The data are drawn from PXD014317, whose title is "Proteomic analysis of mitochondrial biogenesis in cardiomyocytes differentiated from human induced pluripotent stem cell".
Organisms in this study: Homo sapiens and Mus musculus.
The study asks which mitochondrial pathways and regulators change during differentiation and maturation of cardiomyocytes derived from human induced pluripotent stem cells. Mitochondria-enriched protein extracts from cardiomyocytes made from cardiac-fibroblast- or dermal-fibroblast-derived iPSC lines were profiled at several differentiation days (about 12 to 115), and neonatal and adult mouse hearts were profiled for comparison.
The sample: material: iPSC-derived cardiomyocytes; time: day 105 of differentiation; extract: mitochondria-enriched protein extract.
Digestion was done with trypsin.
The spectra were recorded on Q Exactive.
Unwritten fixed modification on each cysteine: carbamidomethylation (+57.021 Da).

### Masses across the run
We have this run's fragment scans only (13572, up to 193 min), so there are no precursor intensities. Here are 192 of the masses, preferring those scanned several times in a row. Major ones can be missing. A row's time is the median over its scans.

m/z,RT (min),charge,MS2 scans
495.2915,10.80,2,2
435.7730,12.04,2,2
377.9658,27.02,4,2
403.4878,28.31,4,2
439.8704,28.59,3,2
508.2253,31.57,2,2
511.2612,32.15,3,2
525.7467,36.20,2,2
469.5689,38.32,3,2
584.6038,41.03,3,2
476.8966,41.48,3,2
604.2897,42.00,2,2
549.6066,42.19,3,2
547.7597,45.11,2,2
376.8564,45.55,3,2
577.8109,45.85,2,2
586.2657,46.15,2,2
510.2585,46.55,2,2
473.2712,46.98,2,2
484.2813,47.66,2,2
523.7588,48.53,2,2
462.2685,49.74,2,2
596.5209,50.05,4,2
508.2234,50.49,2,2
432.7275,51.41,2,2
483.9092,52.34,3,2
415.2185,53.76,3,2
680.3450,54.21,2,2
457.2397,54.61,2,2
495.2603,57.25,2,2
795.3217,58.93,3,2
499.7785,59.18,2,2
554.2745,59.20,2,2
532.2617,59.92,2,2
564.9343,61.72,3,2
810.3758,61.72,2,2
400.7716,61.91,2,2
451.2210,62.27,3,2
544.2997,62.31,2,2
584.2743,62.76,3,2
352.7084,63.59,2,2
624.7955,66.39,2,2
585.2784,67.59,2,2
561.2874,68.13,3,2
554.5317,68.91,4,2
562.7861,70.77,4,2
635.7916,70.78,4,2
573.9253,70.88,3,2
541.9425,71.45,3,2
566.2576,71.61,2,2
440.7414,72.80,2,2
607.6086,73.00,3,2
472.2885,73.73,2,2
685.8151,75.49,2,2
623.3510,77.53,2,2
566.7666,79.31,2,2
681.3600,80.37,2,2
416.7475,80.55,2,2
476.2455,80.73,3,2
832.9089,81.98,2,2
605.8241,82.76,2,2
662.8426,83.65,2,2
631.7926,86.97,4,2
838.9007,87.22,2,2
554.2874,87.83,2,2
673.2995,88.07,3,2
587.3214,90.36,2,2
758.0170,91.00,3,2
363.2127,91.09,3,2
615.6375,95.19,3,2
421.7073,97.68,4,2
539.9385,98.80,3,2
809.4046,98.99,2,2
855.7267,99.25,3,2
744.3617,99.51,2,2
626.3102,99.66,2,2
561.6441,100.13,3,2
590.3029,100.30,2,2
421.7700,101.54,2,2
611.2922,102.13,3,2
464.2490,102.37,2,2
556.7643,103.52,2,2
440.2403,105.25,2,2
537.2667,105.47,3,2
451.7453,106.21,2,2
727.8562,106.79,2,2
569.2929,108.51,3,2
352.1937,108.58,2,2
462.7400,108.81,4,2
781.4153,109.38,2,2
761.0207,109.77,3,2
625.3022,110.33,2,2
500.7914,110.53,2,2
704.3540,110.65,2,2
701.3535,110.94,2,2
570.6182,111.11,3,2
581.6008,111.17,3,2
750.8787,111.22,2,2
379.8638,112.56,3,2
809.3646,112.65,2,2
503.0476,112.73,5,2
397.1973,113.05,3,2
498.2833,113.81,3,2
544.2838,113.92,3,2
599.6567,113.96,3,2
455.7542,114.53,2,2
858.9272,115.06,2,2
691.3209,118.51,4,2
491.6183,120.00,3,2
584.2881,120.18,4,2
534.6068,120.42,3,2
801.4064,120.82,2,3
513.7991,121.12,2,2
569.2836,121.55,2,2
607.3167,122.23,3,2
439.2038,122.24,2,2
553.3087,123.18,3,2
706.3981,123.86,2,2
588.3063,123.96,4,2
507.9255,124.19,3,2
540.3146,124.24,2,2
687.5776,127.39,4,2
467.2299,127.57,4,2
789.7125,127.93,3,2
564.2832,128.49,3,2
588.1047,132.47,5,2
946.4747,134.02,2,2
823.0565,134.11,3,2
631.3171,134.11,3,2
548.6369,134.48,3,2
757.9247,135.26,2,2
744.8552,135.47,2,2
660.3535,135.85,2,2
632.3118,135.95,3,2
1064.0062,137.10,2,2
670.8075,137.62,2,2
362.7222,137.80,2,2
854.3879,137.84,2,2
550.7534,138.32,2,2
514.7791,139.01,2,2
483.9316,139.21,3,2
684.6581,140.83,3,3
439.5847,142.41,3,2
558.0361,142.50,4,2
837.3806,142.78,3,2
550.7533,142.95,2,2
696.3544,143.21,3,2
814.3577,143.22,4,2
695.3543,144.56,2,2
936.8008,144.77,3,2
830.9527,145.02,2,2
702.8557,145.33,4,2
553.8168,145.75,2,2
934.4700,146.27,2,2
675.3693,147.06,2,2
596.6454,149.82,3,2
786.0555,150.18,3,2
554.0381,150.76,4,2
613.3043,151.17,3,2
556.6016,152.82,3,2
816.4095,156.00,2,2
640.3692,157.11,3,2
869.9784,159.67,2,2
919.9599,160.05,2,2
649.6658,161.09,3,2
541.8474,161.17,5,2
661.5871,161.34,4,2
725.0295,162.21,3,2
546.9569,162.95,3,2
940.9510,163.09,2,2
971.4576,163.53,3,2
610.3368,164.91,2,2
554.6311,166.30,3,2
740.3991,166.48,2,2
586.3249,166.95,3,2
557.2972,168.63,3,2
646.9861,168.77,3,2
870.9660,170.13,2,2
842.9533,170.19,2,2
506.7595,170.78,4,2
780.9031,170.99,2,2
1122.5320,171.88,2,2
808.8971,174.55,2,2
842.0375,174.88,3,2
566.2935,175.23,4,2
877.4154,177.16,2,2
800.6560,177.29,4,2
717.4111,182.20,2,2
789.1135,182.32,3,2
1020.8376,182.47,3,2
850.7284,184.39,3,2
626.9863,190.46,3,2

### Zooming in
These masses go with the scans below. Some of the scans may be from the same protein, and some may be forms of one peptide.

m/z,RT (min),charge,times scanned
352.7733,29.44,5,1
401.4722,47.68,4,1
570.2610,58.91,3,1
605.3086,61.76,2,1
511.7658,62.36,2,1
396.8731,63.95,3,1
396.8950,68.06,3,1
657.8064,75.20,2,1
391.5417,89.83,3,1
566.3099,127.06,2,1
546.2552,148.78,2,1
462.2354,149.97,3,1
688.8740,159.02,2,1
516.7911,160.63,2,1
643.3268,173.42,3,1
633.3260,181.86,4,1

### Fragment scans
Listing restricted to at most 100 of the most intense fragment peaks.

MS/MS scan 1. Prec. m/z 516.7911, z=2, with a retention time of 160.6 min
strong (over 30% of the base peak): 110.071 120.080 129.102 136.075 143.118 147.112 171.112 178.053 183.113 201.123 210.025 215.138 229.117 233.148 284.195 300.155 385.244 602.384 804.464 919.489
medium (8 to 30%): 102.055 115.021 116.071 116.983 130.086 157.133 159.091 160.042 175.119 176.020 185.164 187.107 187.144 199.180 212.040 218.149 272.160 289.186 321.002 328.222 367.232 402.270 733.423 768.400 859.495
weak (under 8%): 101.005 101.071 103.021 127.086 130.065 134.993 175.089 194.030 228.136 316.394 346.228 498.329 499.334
Peptide: LDAMSLLAAK
Assignment confidence: 99%
Explained peaks: 147.112 -> y1, 218.149 -> y2, 289.186 -> y3, 402.270 -> y4, 602.384 -> y6, 733.423 -> y7, 804.464 -> y8, 919.489 -> y9, 229.117 -> b2, 300.155 -> b3, 129.102 -> y1-H2O, 130.086 -> y1-NH3, 385.244 -> y4-NH3, 498.329 -> y5-NH3, 201.123 -> a2, 272.160 -> a3

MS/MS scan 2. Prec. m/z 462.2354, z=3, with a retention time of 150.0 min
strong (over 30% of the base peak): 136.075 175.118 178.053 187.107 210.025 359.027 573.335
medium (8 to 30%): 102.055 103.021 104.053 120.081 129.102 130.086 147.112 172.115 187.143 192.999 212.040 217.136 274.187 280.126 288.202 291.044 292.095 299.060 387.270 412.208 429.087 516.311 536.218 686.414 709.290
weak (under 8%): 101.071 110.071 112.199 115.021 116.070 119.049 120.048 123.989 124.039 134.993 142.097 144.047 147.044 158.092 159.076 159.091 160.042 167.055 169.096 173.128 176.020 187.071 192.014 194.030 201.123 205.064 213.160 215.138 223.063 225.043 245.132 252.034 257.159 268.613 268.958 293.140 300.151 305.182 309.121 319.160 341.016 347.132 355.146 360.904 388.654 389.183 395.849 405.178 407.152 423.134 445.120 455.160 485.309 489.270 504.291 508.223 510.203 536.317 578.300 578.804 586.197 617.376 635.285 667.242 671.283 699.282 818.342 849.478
Peptide: MISGM(ox)YLGEIVR
Assignment confidence: 95%
Explained peaks: 175.118 -> y1, 274.187 -> y2, 387.270 -> y3, 516.311 -> y4, 573.335 -> y5, 686.414 -> y6, 849.478 -> y7, 245.132 -> b2, 389.183 -> b4, 536.218 -> b5, 699.282 -> b6, 158.092 -> y1-NH3, 257.159 -> y2-NH3, 635.285 -> b6-CH4SO, 217.136 -> a2, 508.223 -> a5, 671.283 -> a6, 292.095 -> int. SGM(ox), 405.178 -> int. ISGM(ox), 455.160 -> int. SGM(ox)Y, 102.055 -> imm E, 104.053 -> imm M, 136.075 -> imm Y

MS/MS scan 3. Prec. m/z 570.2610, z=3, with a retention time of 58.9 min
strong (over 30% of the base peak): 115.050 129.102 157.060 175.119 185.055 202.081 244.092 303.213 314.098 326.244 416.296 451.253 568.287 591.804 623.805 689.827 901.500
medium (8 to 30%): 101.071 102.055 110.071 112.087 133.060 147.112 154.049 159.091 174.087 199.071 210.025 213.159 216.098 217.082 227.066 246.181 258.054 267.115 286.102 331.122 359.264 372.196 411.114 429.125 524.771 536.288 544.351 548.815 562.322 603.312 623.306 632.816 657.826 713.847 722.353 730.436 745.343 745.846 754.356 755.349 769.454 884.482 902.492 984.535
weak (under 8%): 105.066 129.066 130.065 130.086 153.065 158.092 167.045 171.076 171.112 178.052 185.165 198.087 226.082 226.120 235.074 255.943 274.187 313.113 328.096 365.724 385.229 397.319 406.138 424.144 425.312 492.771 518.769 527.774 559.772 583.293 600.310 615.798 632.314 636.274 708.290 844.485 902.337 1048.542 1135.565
Peptide: SNEDQSM(ox)GNWQIKR
Assignment confidence: 99%
Explained peaks: 175.119 -> y1, 303.213 -> y2, 416.296 -> y3, 544.351 -> y4, 730.436 -> y5, 365.724 -> y5++, 844.485 -> y6, 901.500 -> y7, 451.253 -> y7++, 1048.542 -> y8, 524.771 -> y8++, 1135.565 -> y9, 568.287 -> y9++, 632.314 -> y10++, 689.827 -> y11++, 754.356 -> y12++, 202.081 -> b2, 331.122 -> b3, 158.092 -> y1-NH3, 884.482 -> y7-NH3, 984.535 -> y8-CH4SO, 492.771 -> y8-CH4SO++, 536.288 -> y9-CH4SO++, 559.772 -> y9-NH3++, 623.306 -> y10-H2O++, 623.805 -> y10-NH3++, 657.826 -> y11-CH4SO++, 722.353 -> y12-CH4SO++, 745.343 -> y12-H2O++, 745.846 -> y12-NH3++, 185.055 -> b2-NH3, 313.113 -> b3-H2O, 314.098 -> b3-NH3, 429.125 -> b4-NH3, 174.087 -> a2, 198.087 -> int. QS-H2O, 216.098 -> int. QS, 226.082 -> int. NE-H2O, 235.074 -> int. SM(ox), 244.092 -> int. NE, 406.138 -> int. SM(ox)GN, 101.071 -> imm Q, 102.055 -> imm E, 112.087 -> imm R-NH3, 159.091 -> imm W

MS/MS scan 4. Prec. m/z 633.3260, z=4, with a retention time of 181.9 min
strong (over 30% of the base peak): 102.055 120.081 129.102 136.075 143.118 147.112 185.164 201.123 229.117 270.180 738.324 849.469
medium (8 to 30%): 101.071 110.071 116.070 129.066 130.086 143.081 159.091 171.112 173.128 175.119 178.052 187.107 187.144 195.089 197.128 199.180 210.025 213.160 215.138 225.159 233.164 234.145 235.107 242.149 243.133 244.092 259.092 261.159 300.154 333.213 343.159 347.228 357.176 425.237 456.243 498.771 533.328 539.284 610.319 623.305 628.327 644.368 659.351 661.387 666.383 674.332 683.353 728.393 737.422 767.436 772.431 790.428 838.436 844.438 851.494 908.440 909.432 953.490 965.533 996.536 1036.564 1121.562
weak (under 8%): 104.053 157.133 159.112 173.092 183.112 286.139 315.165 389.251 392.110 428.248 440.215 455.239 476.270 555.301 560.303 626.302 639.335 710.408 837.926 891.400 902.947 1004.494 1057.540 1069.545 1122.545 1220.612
Peptide: LGADVTAVEFLGHVGGVGIDM(ox)EISK
Assignment confidence: 99%
Explained peaks: 147.112 -> y1, 234.145 -> y2, 347.228 -> y3, 476.270 -> y4, 623.305 -> y5, 738.324 -> y6, 908.440 -> y8, 1220.612 -> y12, 837.926 -> y16++, 171.112 -> b2, 242.149 -> b3, 357.176 -> b4, 456.243 -> b5, 628.327 -> b7, 129.102 -> y1-H2O, 130.086 -> y1-NH3, 674.332 -> y6-CH4SO, 844.438 -> y8-CH4SO, 539.284 -> b6-H2O, 610.319 -> b7-H2O, 143.118 -> a2, 428.248 -> a5, 244.092 -> int. GAD, 270.180 -> int. VGI, 286.139 -> int. ADV, 300.154 -> int. AVE, 343.159 -> int. GADV, 392.110 -> int. DM(ox)E, 455.239 -> int. FLGH, 102.055 -> imm E, 104.053 -> imm M, 110.071 -> imm H, 120.081 -> imm F

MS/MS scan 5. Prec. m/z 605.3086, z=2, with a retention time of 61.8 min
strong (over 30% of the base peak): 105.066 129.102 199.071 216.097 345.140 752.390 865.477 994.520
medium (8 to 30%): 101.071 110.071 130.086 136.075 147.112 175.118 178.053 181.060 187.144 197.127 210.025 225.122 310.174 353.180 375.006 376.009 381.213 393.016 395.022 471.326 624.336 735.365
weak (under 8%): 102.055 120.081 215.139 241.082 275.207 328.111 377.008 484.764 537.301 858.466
Peptide: SQELQSGVAYK
Assignment confidence: 99%
Explained peaks: 147.112 -> y1, 310.174 -> y2, 381.213 -> y3, 537.301 -> y5, 624.336 -> y6, 752.390 -> y7, 865.477 -> y8, 994.520 -> y9, 216.097 -> b2, 345.140 -> b3, 129.102 -> y1-H2O, 130.086 -> y1-NH3, 735.365 -> y7-NH3, 199.071 -> b2-NH3, 328.111 -> b3-NH3, 101.071 -> imm Q, 102.055 -> imm E, 136.075 -> imm Y

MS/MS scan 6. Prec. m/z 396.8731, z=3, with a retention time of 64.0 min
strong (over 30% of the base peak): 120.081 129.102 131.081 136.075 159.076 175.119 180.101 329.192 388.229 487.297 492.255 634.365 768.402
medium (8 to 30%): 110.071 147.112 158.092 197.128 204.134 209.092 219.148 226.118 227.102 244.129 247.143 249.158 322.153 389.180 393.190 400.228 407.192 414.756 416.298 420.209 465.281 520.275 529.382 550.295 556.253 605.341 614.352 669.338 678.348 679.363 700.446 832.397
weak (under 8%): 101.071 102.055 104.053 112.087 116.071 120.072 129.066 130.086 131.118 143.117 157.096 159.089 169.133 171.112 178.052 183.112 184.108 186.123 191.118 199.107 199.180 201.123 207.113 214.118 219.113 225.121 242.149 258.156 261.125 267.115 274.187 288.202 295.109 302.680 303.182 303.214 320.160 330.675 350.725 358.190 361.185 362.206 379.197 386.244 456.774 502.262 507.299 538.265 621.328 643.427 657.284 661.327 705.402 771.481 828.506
Peptide: IDKYLYAM(ox)R
Assignment confidence: 99%
Explained peaks: 175.119 -> y1, 322.153 -> y2, 393.190 -> y3, 556.253 -> y4, 669.338 -> y5, 832.397 -> y6, 538.265 -> y8++, 520.275 -> b4, 158.092 -> y1-NH3, 258.156 -> y2-CH4SO, 329.192 -> y3-CH4SO, 492.255 -> y4-CH4SO, 605.341 -> y5-CH4SO, 768.402 -> y6-CH4SO, 502.262 -> b4-H2O, 201.123 -> a2, 104.053 -> imm M, 112.087 -> imm R-NH3, 136.075 -> imm Y
Apparently also in the isolation window: LM(ox)TGAGNILKR [z=3] - 261.125 -> b2, 303.214 -> y2, 416.298 -> y3, 529.382 -> y4, 643.427 -> y5, 700.446 -> y6, 771.481 -> y7, 828.506 -> y8

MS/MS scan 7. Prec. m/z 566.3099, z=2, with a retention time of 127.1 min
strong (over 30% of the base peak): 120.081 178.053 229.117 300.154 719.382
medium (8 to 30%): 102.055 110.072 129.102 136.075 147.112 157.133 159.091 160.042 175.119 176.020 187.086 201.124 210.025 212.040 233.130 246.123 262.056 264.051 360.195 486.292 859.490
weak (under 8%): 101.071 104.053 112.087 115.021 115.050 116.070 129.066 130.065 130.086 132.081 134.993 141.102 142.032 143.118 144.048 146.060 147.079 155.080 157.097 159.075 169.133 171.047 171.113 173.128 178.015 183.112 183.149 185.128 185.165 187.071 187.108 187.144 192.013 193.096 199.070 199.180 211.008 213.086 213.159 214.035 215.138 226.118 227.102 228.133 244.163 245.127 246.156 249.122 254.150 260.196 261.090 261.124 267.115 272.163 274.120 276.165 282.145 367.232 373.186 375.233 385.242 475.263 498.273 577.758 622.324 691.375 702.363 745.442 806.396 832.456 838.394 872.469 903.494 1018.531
Peptide: LDAIPFQTAR
Assignment confidence: 99%
Explained peaks: 175.119 -> y1, 246.156 -> y2, 475.263 -> y4, 622.324 -> y5, 719.382 -> y6, 360.195 -> y6++, 832.456 -> y7, 903.494 -> y8, 1018.531 -> y9, 229.117 -> b2, 300.154 -> b3, 702.363 -> y6-NH3, 282.145 -> b3-H2O, 201.124 -> a2, 272.163 -> a3, 373.186 -> int. PFQ, 101.071 -> imm Q, 112.087 -> imm R-NH3, 120.081 -> imm F

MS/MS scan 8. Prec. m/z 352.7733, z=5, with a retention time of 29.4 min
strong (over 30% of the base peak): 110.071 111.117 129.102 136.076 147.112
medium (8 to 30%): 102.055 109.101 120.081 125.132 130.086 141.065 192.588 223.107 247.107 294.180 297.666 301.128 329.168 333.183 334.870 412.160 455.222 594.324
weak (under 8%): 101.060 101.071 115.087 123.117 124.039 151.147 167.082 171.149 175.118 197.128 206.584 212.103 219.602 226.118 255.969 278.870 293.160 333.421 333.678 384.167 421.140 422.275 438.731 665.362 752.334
Peptide: EYHPDKNPNAGDKFK
Assignment confidence: 90%
Explained peaks: 147.112 -> y1, 294.180 -> y2, 422.275 -> y3, 594.324 -> y5, 297.666 -> y5++, 665.362 -> y6, 333.183 -> y6++, 438.731 -> y8++, 129.102 -> y1-H2O, 130.086 -> y1-NH3, 412.160 -> b3-H2O, 206.584 -> b3-H2O++, 752.334 -> b6-H2O, 102.055 -> a1, 212.103 -> int. NP, 301.128 -> int. YH, 455.222 -> int. PDKN, 110.071 -> imm H, 120.081 -> imm F, 136.076 -> imm Y

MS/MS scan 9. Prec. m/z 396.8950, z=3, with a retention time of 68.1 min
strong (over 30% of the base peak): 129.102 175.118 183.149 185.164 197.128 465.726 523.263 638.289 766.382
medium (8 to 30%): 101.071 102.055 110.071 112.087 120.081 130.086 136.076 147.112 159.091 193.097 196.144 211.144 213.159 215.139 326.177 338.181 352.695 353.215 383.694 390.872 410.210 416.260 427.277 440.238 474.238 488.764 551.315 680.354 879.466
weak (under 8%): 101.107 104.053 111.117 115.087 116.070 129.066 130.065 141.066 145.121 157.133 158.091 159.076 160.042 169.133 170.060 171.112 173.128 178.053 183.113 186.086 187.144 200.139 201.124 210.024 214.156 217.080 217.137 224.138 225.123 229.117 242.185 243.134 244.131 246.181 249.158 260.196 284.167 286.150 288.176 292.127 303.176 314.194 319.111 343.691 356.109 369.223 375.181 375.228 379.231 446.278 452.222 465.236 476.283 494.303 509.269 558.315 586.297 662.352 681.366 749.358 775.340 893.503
Peptide: LVPLKDANYR
Assignment confidence: 99%
Explained peaks: 175.118 -> y1, 338.181 -> y2, 452.222 -> y3, 523.263 -> y4, 638.289 -> y5, 766.382 -> y6, 383.694 -> y6++, 879.466 -> y7, 440.238 -> y7++, 488.764 -> y8++, 326.177 -> y8+++, 213.159 -> b2, 158.091 -> y1-NH3, 749.358 -> y6-NH3, 375.181 -> y6-NH3++, 185.164 -> a2, 101.107 -> imm K, 112.087 -> imm R-NH3, 136.076 -> imm Y

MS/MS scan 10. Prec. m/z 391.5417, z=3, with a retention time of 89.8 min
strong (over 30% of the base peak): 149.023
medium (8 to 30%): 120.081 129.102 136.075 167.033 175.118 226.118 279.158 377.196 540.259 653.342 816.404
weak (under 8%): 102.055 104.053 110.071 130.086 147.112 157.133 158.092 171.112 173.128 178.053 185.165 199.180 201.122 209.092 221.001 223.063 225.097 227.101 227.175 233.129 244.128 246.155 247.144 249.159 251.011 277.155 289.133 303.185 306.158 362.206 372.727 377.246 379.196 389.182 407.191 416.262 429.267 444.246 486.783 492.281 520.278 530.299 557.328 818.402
Against scan 6, the neutral mass is about 15.99 Da lighter. Shared peaks include that scan's b4 and y1. Moved by the same mass: that scan's y2 to 306.158, y3 to 377.196, y4 to 540.259, y5 to 653.342, y6 to 816.404.
Peptide: IDKYLYAMR
Assignment confidence: 99%
Explained peaks: 175.118 -> y1, 306.158 -> y2, 377.196 -> y3, 540.259 -> y4, 653.342 -> y5, 816.404 -> y6, 520.278 -> b4, 158.092 -> y1-NH3, 289.133 -> y2-NH3, 201.122 -> a2, 492.281 -> a4, 407.191 -> int. DKY, 104.053 -> imm M, 136.075 -> imm Y

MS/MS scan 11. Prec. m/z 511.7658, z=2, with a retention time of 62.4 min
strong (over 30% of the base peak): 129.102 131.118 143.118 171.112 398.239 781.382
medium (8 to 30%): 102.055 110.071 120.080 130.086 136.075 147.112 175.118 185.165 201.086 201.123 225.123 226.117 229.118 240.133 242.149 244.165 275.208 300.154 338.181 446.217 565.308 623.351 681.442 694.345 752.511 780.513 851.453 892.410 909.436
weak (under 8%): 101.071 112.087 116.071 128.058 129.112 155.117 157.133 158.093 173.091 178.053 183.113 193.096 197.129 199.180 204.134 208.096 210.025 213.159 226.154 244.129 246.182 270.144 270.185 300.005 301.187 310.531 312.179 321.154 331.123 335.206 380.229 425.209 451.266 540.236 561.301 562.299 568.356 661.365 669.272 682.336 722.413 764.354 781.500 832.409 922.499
Peptide: LQSENLYR
Assignment confidence: 99%
Explained peaks: 175.118 -> y1, 338.181 -> y2, 451.266 -> y3, 565.308 -> y4, 694.345 -> y5, 781.382 -> y6, 909.436 -> y7, 242.149 -> b2, 158.093 -> y1-NH3, 321.154 -> y2-NH3, 764.354 -> y6-NH3, 892.410 -> y7-NH3, 446.217 -> y7-H2O++, 225.123 -> b2-NH3, 301.187 -> a3, 331.123 -> int. SEN, 101.071 -> imm Q, 102.055 -> imm E, 112.087 -> imm R-NH3, 129.112 -> imm R, 136.075 -> imm Y

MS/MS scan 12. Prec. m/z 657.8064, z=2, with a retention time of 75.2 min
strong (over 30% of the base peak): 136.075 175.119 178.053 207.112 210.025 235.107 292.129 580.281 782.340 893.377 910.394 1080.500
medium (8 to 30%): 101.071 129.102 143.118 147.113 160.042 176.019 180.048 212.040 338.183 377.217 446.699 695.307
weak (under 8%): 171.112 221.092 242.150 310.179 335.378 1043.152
Peptide: AYGLQSDNQYR
Assignment confidence: 99%
Explained peaks: 175.119 -> y1, 338.183 -> y2, 580.281 -> y4, 695.307 -> y5, 782.340 -> y6, 910.394 -> y7, 1080.500 -> y9, 235.107 -> b2, 292.129 -> b3, 893.377 -> y7-NH3, 446.699 -> y7-H2O++, 207.112 -> a2, 143.118 -> int. GL-CO, 171.112 -> int. GL, 221.092 -> int. YG, 242.150 -> int. LQ, 101.071 -> imm Q, 136.075 -> imm Y

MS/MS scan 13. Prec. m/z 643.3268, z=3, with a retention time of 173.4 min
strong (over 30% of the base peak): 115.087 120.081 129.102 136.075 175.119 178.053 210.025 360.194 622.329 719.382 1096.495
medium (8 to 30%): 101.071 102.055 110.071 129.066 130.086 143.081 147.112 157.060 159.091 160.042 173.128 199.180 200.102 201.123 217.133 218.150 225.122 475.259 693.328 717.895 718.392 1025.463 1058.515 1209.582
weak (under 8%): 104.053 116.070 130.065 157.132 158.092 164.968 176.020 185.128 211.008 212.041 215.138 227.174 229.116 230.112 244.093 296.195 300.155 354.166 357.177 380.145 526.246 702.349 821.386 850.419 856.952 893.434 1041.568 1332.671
Relative to scan 7, this peptide measures about 796.35 Da heavier. Shared peaks include scan 7's y1, y4, y5, y6 and y6++. Shifted by that mass: that scan's b2 to 1025.463 (b9 here), b3 to 1096.495 (b10 here).
Peptide: AGSYDFRLDAIPFQTAR
Assignment confidence: 99%
Explained peaks: 175.119 -> y1, 475.259 -> y4, 622.329 -> y5, 719.382 -> y6, 360.194 -> y6++, 717.895 -> y12++, 856.952 -> y14++, 129.066 -> b2, 1025.463 -> b9, 1096.495 -> b10, 1209.582 -> b11, 158.092 -> y1-NH3, 702.349 -> y6-NH3, 101.071 -> a2, 157.132 -> int. AI-CO, 185.128 -> int. AI, 201.123 -> int. LD-CO, 229.116 -> int. LD, 230.112 -> int. QT, 300.155 -> int. LDA, 120.081 -> imm F, 136.075 -> imm Y

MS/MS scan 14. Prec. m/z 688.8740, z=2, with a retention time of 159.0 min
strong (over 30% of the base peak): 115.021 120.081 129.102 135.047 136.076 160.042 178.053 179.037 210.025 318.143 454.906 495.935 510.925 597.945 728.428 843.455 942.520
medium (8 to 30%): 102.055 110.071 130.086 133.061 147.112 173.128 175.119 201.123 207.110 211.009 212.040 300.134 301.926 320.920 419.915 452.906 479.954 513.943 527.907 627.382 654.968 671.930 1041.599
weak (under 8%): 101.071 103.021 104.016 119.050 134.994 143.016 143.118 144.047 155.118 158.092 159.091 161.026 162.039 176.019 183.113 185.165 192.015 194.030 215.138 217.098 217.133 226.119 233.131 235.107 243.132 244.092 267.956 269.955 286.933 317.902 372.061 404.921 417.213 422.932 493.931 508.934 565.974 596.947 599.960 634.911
Peptide: FSTVVDTPELLR
Assignment confidence: 99%
Explained peaks: 175.119 -> y1, 627.382 -> y5, 728.428 -> y6, 843.455 -> y7, 942.520 -> y8, 1041.599 -> y9, 235.107 -> b2, 158.092 -> y1-NH3, 217.098 -> b2-H2O, 318.143 -> b3-H2O, 417.213 -> b4-H2O, 207.110 -> a2, 102.055 -> imm E, 120.081 -> imm F

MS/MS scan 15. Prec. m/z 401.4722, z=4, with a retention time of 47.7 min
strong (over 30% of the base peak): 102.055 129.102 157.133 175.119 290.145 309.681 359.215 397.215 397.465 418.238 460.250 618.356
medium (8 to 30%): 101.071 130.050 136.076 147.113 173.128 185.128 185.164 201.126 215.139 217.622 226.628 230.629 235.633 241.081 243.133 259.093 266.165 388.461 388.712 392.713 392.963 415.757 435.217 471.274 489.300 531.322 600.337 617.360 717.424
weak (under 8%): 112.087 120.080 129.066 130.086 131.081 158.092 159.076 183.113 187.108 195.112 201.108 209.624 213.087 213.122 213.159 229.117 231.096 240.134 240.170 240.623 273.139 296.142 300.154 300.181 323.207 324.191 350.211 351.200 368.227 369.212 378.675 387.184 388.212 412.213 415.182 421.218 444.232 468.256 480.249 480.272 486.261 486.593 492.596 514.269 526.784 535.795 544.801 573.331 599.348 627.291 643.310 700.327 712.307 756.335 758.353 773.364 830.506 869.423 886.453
Peptide: EINIDSTTREAIIK
Assignment confidence: 60%
Explained peaks: 147.113 -> y1, 830.506 -> y7, 415.757 -> y7++, 369.212 -> y13++++, 243.133 -> b2, 773.364 -> b7, 129.102 -> y1-H2O, 130.086 -> y1-NH3, 756.335 -> b7-NH3, 102.055 -> a1, 215.139 -> a2, 397.215 -> precursor-NH3++++, 112.087 -> imm R-NH3, 397.465 -> precursor-NH3++++ iso1

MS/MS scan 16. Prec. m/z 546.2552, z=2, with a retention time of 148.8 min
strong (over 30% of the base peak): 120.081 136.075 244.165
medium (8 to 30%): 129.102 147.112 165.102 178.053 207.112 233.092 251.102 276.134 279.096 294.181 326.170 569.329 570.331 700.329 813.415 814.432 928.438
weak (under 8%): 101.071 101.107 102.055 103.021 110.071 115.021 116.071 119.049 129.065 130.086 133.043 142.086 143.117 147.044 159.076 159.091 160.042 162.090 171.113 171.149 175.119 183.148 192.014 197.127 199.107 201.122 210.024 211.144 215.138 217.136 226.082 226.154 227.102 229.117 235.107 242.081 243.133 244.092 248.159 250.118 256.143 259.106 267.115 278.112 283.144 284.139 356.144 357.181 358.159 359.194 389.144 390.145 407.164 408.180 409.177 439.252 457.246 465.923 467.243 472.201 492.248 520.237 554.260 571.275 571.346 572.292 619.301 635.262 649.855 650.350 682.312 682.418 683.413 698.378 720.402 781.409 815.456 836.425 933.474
Peptide: YDIYFADGK
Assignment confidence: 55%
Explained peaks: 147.112 -> y1, 700.329 -> y6, 813.415 -> y7, 928.438 -> y8, 279.096 -> b2, 129.102 -> y1-H2O, 130.086 -> y1-NH3, 520.237 -> y5-NH3, 682.312 -> y6-H2O, 251.102 -> a2, 244.092 -> int. ADG, 101.107 -> imm K, 120.081 -> imm F, 136.075 -> imm Y

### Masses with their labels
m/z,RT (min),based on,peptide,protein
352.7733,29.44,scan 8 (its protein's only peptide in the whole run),EYHPDKNPNAGDKFK,DNAJA2 (rests on one peptide)
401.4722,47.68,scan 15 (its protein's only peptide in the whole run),EINIDSTTREAIIK (uncertain),"Rgs13, if the peptide is right (rests on one peptide)"
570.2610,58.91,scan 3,SNEDQSM(ox)GNWQIKR,LMNA
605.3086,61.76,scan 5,SQELQSGVAYK,NRAP
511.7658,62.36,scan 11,LQSENLYR,NRAP
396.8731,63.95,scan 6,IDKYLYAM(ox)R,HK1
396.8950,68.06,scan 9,LVPLKDANYR,NRAP
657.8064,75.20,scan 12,AYGLQSDNQYR,NRAP
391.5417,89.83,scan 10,IDKYLYAMR,HK1
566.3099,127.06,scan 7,LDAIPFQTAR,NRAP
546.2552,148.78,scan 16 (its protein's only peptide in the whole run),YDIYFADGK (uncertain),"ZNF598, if the peptide is right (rests on one peptide)"
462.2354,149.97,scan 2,MISGM(ox)YLGEIVR,HK1 (or a close relative)
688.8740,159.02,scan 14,FSTVVDTPELLR,NRAP
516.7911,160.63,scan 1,LDAMSLLAAK,NRAP
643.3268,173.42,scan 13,AGSYDFRLDAIPFQTAR,NRAP
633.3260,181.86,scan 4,LGADVTAVEFLGHVGGVGIDM(ox)EISK,DLD

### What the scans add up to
- Scans 1, 5, 7, 9, 11, 12, 13 and 14: 8 peptides of Nebulin-related-anchoring protein (NRAP, Q86VF7). These scans cover residues 204-215, 471-480, 563-572, 742-752, 917-927, 1163-1170 and 1524-1540 of its 1730 residues.
- Scans 2, 6 and 10: 2 peptides of Hexokinase-1 (HK1, P19367). These scans cover residues 22-30 and 744-755 of its 917 residues. 1 of the peptides could also come from a close relative.